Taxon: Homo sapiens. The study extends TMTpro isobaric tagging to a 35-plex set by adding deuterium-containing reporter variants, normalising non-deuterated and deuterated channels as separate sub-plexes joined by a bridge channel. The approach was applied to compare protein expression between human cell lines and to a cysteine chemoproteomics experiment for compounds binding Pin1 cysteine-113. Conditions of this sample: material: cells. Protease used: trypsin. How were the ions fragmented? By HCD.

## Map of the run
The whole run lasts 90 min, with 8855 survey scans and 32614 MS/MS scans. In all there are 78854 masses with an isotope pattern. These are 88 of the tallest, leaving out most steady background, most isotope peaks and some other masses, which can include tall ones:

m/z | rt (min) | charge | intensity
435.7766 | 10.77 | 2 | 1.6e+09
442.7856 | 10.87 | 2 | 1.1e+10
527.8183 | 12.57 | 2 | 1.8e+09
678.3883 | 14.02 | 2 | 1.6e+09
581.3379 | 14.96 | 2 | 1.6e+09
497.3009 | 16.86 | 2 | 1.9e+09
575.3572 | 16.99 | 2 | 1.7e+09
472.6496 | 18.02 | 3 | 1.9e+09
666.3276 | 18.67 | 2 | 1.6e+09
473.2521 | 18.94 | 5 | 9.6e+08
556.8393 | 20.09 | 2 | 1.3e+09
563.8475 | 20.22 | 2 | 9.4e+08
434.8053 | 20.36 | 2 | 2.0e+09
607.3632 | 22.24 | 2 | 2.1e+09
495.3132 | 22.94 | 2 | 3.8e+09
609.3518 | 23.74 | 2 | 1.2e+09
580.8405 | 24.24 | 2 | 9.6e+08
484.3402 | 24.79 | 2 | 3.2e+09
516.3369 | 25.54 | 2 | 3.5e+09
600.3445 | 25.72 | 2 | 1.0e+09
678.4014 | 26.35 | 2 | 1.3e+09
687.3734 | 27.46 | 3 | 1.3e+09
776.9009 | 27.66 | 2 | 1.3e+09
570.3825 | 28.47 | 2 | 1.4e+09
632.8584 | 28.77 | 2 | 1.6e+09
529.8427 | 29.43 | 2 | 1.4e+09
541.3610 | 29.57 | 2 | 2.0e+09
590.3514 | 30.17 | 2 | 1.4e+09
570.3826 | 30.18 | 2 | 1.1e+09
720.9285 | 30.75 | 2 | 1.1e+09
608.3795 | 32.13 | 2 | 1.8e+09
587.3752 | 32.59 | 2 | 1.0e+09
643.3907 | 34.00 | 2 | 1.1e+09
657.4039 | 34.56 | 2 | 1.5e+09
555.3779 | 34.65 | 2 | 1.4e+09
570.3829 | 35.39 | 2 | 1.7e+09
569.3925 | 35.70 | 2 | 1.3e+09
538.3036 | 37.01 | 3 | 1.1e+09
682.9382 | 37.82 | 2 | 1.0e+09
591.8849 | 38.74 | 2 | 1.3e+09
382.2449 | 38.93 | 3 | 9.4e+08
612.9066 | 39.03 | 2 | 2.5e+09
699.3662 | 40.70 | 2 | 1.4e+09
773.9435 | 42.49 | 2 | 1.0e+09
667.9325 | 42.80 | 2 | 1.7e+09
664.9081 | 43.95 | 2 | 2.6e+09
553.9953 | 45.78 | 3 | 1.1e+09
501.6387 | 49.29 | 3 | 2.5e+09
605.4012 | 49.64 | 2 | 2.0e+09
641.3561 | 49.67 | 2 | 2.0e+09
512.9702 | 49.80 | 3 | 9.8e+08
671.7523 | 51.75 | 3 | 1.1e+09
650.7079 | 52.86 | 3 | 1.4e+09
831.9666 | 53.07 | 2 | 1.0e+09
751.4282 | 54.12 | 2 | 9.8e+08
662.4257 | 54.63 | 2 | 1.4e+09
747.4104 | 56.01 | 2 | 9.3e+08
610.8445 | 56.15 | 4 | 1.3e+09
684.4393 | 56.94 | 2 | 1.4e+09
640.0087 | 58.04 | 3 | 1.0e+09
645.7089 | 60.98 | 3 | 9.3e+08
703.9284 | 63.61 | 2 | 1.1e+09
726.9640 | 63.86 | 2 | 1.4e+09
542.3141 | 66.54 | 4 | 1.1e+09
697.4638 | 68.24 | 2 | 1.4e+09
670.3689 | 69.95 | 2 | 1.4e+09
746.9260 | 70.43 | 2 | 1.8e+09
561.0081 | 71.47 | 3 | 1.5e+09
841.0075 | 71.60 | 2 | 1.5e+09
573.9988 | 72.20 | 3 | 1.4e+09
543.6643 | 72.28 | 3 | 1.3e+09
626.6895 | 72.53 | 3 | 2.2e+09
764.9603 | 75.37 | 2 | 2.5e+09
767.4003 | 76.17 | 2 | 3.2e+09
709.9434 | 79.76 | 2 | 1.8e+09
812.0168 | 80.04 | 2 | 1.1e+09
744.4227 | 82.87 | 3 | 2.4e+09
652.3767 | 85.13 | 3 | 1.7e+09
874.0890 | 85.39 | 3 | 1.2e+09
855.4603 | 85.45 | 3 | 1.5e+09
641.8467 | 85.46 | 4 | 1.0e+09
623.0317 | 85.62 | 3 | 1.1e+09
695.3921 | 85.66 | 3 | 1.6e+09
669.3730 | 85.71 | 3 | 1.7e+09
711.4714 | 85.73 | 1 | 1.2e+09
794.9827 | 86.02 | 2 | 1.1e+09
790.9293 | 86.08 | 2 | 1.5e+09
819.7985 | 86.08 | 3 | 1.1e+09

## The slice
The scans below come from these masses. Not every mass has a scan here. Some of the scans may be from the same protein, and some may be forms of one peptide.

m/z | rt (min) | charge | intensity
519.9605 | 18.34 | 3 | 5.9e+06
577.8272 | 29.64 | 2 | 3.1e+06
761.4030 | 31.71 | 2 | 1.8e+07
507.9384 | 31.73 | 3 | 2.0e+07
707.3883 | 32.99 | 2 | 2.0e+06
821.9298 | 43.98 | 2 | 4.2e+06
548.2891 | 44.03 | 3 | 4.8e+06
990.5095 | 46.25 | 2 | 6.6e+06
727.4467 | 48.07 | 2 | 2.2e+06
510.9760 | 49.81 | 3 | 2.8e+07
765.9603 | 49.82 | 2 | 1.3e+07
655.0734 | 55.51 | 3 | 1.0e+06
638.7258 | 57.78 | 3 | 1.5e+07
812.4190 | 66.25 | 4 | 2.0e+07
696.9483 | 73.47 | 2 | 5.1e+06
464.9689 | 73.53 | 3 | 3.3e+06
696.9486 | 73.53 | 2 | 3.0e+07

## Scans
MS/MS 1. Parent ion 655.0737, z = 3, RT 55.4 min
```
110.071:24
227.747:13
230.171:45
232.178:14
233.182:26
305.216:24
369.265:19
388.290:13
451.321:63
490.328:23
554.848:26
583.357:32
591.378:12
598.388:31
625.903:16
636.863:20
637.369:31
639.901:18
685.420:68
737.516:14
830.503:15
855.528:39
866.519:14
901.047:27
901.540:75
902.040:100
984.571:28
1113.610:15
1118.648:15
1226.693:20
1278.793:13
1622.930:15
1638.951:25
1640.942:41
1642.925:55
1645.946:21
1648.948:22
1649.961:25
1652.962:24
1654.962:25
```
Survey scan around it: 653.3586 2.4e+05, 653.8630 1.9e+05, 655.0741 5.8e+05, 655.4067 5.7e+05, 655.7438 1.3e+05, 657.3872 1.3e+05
Assignments:
* 451.32 = y1
* 598.39 = y2
* 685.42 = y3
* 855.53 = y5
* 984.57 = y6
* 1113.61 = y7
* 1226.69 = y8
* 737.52 = b1
* 369.27 = b1(2+)
* 490.33 = b3(2+)
* 554.85 = b4(2+)
* 583.36 = b5(2+)
* 1278.79 = b6
* 639.90 = b6(2+)
* 305.22 = tag ion
What it could be:
#1 [+304.2071]-K[+304.2071]LEEGISFK[+304.2071] 99%

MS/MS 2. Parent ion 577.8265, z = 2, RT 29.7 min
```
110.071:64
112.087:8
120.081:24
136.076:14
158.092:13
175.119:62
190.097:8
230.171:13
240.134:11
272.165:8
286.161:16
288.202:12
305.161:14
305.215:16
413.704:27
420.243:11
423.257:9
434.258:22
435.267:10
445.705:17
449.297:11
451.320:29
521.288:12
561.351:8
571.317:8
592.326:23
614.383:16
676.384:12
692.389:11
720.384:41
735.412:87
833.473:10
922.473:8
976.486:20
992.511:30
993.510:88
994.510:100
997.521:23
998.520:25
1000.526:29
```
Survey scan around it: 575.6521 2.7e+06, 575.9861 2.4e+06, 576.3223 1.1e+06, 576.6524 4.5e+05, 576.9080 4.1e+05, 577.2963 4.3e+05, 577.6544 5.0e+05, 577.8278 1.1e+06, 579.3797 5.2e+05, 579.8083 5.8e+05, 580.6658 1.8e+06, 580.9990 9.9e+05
Assignments:
* 175.12 = y1
* 435.27 = y3
* 735.41 = y6
* 420.24 = b1
* 521.29 = b2
* 592.33 = b3
* 720.38 = b4
* 833.47 = b5
* 158.09 = y1-NH3
* 305.16 = y2-NH3
* 692.39 = a4
* 112.09 = immonium R-NH3
* 120.08 = immonium F
* 305.22 = tag ion
What it could be:
#1 [+304.2071]-DTAQIFR 99%

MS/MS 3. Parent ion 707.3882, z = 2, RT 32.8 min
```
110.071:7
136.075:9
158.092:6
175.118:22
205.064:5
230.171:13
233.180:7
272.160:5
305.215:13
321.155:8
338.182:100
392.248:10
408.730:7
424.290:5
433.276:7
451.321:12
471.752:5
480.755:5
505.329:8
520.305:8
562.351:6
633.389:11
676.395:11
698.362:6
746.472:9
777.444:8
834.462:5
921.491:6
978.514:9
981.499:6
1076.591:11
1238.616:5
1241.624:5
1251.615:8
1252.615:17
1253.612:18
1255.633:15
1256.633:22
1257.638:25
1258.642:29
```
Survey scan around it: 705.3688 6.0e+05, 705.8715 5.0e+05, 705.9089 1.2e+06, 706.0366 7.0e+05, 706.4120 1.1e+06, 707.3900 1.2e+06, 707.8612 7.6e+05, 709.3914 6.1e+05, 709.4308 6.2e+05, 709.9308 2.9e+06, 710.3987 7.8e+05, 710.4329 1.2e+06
Assignments:
* 175.12 = y1
* 338.18 = y2
* 981.50 = y9
* 433.28 = b1
* 520.31 = b2
* 633.39 = b3
* 746.47 = b4
* 1076.59 = b8
* 158.09 = y1-NH3
* 321.16 = y2-NH3
* 272.16 = int. ISA
* 136.08 = immonium Y
* 305.22 = tag ion
What it could be:
#1 [+304.2071]-QSLISAGDYR 99%

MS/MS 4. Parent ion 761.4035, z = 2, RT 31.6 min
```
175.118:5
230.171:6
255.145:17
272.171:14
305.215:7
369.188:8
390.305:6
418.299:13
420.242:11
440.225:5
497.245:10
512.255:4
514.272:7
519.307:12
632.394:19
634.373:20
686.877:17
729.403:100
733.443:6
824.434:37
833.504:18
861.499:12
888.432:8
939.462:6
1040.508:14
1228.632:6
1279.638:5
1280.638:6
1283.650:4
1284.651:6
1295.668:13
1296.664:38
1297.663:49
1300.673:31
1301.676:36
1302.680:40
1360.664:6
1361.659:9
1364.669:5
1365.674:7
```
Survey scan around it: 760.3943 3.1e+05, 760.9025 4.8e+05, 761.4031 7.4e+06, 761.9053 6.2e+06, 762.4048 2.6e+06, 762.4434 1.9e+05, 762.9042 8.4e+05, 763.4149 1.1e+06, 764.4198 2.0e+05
Assignments:
* 175.12 = y1
* 272.17 = y2
* 514.27 = y4
* 888.43 = y7
* 418.30 = b1
* 634.37 = b3
* 861.50 = b5
* 255.15 = y2-NH3
* 369.19 = y3-NH3
* 497.25 = y4-NH3
* 824.43 = y7-CH4SO
* 939.46 = y8-CH4SO
* 1040.51 = y9-CH4SO
* 390.31 = a1
* 833.50 = a5
* 729.40 = parent-CH4SO(2+)
* 305.22 = tag ion
What it could be:
#1 [+304.2071]-LTDQVM[+15.9949]QNPR 99%

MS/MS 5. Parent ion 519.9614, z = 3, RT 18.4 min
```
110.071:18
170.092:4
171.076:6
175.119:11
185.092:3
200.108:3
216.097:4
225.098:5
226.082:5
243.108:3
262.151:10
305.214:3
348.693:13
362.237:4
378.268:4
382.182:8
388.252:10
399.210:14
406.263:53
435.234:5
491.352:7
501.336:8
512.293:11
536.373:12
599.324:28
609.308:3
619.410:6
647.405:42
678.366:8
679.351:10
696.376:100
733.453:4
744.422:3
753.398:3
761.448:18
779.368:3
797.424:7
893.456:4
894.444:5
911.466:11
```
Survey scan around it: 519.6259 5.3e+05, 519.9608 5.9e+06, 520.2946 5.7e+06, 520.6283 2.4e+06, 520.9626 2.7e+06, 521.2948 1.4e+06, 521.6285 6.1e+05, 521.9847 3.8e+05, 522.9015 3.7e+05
Assignments:
* 175.12 = y1
* 262.15 = y2
* 399.21 = y3
* 200.11 = y3(2+)
* 512.29 = y4
* 599.32 = y5
* 696.38 = y6
* 348.69 = y6(2+)
* 797.42 = y7
* 911.47 = y8
* 406.26 = b1
* 647.41 = b3
* 761.45 = b4
* 382.18 = y3-NH3
* 678.37 = y6-H2O
* 679.35 = y6-NH3
* 893.46 = y8-H2O
* 894.44 = y8-NH3
* 501.34 = b2-H2O
* 744.42 = b4-NH3
* 378.27 = a1
* 491.35 = a2
* 619.41 = a3
* 733.45 = a4
* 185.09 = int. PS
* 216.10 = int. NT
* 225.10 = int. HS
* 243.11 = int. QN
* 435.23 = int. PSLH
* 110.07 = immonium H
* 305.21 = tag ion
What it could be:
#1 [+304.2071]-TLQNTPSLHSR 99%

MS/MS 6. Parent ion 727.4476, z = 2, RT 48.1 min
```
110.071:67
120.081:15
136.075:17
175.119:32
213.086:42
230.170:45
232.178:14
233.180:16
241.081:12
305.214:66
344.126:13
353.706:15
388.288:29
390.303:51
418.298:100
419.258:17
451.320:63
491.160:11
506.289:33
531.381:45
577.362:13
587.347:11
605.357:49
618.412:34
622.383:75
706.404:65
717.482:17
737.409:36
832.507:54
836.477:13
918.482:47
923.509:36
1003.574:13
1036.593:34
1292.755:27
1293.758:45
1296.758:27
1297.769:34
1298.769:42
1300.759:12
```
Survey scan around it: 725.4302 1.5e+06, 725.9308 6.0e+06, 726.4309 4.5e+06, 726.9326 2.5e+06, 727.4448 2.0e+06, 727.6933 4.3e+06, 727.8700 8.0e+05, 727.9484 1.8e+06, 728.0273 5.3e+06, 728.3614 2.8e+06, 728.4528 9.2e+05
Assignments:
* 451.32 = y1
* 622.38 = y3
* 737.41 = y4
* 836.48 = y5
* 923.51 = y6
* 1036.59 = y7
* 418.30 = b1
* 531.38 = b2
* 618.41 = b3
* 717.48 = b4
* 832.51 = b5
* 1003.57 = b7
* 605.36 = y3-NH3
* 390.30 = a1
* 305.21 = tag ion
What it could be:
#1 [+304.2071]-ILSVDGNK[+304.2071] 99%

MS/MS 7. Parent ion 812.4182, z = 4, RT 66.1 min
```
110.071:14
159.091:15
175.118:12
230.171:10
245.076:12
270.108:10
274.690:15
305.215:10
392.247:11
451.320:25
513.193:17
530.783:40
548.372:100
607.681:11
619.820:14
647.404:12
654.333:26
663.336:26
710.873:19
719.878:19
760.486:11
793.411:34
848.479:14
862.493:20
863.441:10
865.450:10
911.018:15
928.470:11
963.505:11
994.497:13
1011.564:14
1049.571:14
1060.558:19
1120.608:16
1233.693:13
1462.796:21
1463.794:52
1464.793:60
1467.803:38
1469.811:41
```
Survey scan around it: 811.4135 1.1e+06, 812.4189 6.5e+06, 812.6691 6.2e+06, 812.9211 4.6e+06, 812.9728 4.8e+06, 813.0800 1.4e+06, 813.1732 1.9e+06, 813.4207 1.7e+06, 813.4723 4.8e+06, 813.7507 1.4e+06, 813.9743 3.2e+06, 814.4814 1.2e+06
Assignments:
* 451.32 = y1
* 548.37 = y2
* 274.69 = y2(2+)
* 848.48 = y6
* 963.51 = y7
* 1060.56 = y8
* 530.78 = y8(2+)
* 619.82 = b9(2+)
* 663.34 = b10(2+)
* 719.88 = b11(2+)
* 793.41 = b12(2+)
* 654.33 = b10-H2O(2+)
* 710.87 = b11-H2O(2+)
* 928.47 = b14-NH3(2+)
* 270.11 = int. PN[+0.9840]G
* 513.19 = int. PN[+0.9840]GGGE
* 110.07 = immonium H
* 159.09 = immonium W
* 305.22 = tag ion
What it could be:
#1 [+304.2071]-FNGGGHINHSIFWTNLSPN[+0.9840]GGGEPK[+304.2071] 90%

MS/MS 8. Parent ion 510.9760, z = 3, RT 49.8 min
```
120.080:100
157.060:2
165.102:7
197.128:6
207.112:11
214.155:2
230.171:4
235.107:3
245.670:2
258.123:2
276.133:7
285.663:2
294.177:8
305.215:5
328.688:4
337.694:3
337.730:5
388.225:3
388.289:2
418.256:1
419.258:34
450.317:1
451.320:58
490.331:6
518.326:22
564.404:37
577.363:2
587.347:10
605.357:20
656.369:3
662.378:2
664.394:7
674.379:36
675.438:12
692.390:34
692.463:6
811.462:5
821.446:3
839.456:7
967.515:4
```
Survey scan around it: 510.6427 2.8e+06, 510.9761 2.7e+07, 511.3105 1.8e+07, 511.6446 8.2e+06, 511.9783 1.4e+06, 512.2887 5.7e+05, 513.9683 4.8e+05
Assignments:
* 451.32 = y1
* 564.40 = y2
* 692.46 = y3
* 419.26 = b1
* 518.33 = b2
* 605.36 = b3
* 692.39 = b4
* 839.46 = b5
* 967.52 = b6
* 675.44 = y3-NH3
* 587.35 = b3-H2O
* 674.38 = b4-H2O
* 821.45 = b5-H2O
* 490.33 = a2
* 577.36 = a3
* 664.39 = a4
* 811.46 = a5
* 207.11 = int. SF-CO
* 235.11 = int. SF
* 276.13 = int. FQ
* 120.08 = immonium F
* 305.22 = tag ion
What it could be:
#1 [+304.2071]-NVSSFQLK[+304.2071] 99%

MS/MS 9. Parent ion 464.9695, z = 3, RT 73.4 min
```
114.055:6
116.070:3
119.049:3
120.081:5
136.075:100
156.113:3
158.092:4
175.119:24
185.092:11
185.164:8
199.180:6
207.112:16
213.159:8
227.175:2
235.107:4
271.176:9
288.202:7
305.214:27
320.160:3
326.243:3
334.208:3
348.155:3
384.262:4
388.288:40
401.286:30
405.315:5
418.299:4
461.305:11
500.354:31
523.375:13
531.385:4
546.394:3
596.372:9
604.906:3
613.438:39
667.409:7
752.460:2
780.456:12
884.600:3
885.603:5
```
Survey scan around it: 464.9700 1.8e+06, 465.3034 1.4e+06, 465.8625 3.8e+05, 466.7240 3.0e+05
Assignments:
* 175.12 = y1
* 288.20 = y2
* 401.29 = y3
* 500.35 = y4
* 613.44 = y5
* 523.38 = y6(2+)
* 604.91 = y7(2+)
* 114.06 = b1
* 185.09 = b2
* 348.16 = b3
* 780.46 = b4
* 158.09 = y1-NH3
* 271.18 = y2-NH3
* 384.26 = y3-NH3
* 320.16 = a3
* 752.46 = a4
* 185.16 = int. LV-CO
* 199.18 = int. LI-CO
* 207.11 = int. AY-CO
* 213.16 = int. LV
* 227.18 = int. LI
* 235.11 = int. AY
* 326.24 = int. LVL
* 546.39 = int. K[+304.2071]L
* 596.37 = int. YK[+304.2071]
* 667.41 = int. AYK[+304.2071]
* 136.08 = immonium Y
* 305.21 = tag ion
What it could be:
#1 [+42.0106]-AAYK[+304.2071]LVLIR 99%

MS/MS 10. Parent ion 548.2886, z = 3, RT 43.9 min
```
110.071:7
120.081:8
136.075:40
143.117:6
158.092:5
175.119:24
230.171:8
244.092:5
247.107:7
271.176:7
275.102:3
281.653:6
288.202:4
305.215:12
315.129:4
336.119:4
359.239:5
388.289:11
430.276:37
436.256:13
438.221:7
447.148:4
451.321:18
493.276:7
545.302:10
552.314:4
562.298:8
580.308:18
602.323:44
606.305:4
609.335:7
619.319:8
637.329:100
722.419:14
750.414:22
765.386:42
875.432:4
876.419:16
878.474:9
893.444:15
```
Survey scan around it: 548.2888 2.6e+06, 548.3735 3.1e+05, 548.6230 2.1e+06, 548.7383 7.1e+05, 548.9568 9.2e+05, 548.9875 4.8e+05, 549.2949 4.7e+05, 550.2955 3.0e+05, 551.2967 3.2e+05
Assignments:
* 175.12 = y1
* 288.20 = y2
* 359.24 = y3
* 430.28 = y4
* 545.30 = y5
* 602.32 = y6
* 765.39 = y7
* 893.44 = y8
* 436.26 = b1
* 493.28 = b2
* 580.31 = b3
* 637.33 = b4
* 750.41 = b5
* 878.47 = b6
* 158.09 = y1-NH3
* 271.18 = y2-NH3
* 875.43 = y8-H2O
* 876.42 = y8-NH3
* 438.22 = y8-H2O(2+)
* 562.30 = b3-H2O
* 619.32 = b4-H2O
* 552.31 = a3
* 609.34 = a4
* 722.42 = a5
* 244.09 = int. GDA
* 315.13 = int. GDAA
* 336.12 = int. YGD
* 136.08 = immonium Y
* 305.22 = tag ion
What it could be:
#1 [+304.2071]-MGSGIQYGDAALR 99%

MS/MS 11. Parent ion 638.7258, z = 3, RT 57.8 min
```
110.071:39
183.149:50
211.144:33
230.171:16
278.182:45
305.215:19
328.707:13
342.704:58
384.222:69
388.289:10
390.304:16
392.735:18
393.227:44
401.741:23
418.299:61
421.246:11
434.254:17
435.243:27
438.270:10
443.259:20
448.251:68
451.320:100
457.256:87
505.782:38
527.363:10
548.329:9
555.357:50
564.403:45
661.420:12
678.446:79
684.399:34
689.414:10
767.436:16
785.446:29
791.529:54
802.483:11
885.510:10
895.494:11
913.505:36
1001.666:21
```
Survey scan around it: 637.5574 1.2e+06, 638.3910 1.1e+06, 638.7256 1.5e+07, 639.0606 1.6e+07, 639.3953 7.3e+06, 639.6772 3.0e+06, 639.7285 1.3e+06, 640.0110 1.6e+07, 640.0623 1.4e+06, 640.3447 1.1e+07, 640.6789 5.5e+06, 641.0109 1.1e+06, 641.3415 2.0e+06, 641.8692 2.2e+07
Assignments:
* 451.32 = y1
* 564.40 = y2
* 678.45 = y3
* 791.53 = y4
* 1001.67 = y6
* 418.30 = b1
* 555.36 = b2
* 278.18 = b2(2+)
* 684.40 = b3
* 342.70 = b3(2+)
* 785.45 = b4
* 393.23 = b4(2+)
* 913.51 = b5
* 457.26 = b5(2+)
* 505.78 = b6(2+)
* 661.42 = y3-NH3
* 767.44 = b4-H2O
* 384.22 = b4-H2O(2+)
* 895.49 = b5-H2O
* 448.25 = b5-H2O(2+)
* 390.30 = a1
* 527.36 = a2
* 885.51 = a5
* 183.15 = int. PL-CO
* 211.14 = int. PL
* 438.27 = int. PLLN
* 110.07 = immonium H
* 305.22 = tag ion
What it could be:
#1 [+304.2071]-IHETQPLLNLK[+304.2071] 99%

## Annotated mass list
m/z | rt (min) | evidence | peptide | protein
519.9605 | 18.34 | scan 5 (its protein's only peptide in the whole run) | [+304.2071]-TLQNTPSLHSR | PEX16 (rests on one peptide)
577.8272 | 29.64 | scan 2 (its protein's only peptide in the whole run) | [+304.2071]-DTAQIFR | HLA-E (rests on one peptide)
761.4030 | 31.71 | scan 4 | [+304.2071]-LTDQVM[+15.9949]QNPR | NAP1L4
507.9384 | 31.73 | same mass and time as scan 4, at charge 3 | [+304.2071]-LTDQVM[+15.9949]QNPR | NAP1L4
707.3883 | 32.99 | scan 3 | [+304.2071]-QSLISAGDYR | SMARCA1
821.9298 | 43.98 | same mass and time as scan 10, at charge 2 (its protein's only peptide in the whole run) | [+304.2071]-MGSGIQYGDAALR | RAB4A (rests on one peptide)
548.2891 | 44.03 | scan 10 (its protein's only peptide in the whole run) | [+304.2071]-MGSGIQYGDAALR | RAB4A (rests on one peptide)
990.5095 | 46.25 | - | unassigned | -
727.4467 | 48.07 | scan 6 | [+304.2071]-ILSVDGNK[+304.2071] | SUPT5H
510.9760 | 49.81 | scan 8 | [+304.2071]-NVSSFQLK[+304.2071] | SMARCA1
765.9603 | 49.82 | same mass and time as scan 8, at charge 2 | [+304.2071]-NVSSFQLK[+304.2071] | SMARCA1
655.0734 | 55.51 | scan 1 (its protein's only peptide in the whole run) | [+304.2071]-K[+304.2071]LEEGISFK[+304.2071] | TIGD2 (rests on one peptide)
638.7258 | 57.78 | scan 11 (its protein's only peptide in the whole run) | [+304.2071]-IHETQPLLNLK[+304.2071] | PCGF1 (rests on one peptide)
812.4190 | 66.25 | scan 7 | [+304.2071]-FNGGGHINHSIFWTNLSPN[+0.9840]GGGEPK[+304.2071] | SOD2
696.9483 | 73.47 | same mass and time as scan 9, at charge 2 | [+42.0106]-AAYK[+304.2071]LVLIR | PGAM1 (or a close relative)
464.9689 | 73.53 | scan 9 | [+42.0106]-AAYK[+304.2071]LVLIR | PGAM1 (or a close relative)
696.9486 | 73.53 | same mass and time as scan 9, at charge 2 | [+42.0106]-AAYK[+304.2071]LVLIR | PGAM1 (or a close relative)

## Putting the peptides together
- Scans 3 and 8: 2 peptides of SWI/SNF-related matrix-associated actin-dependent regulator of chromatin subfamily A member 1 (SMARCA1, P28370). These scans cover residues 60-67 and 136-145 of its 1042 residues.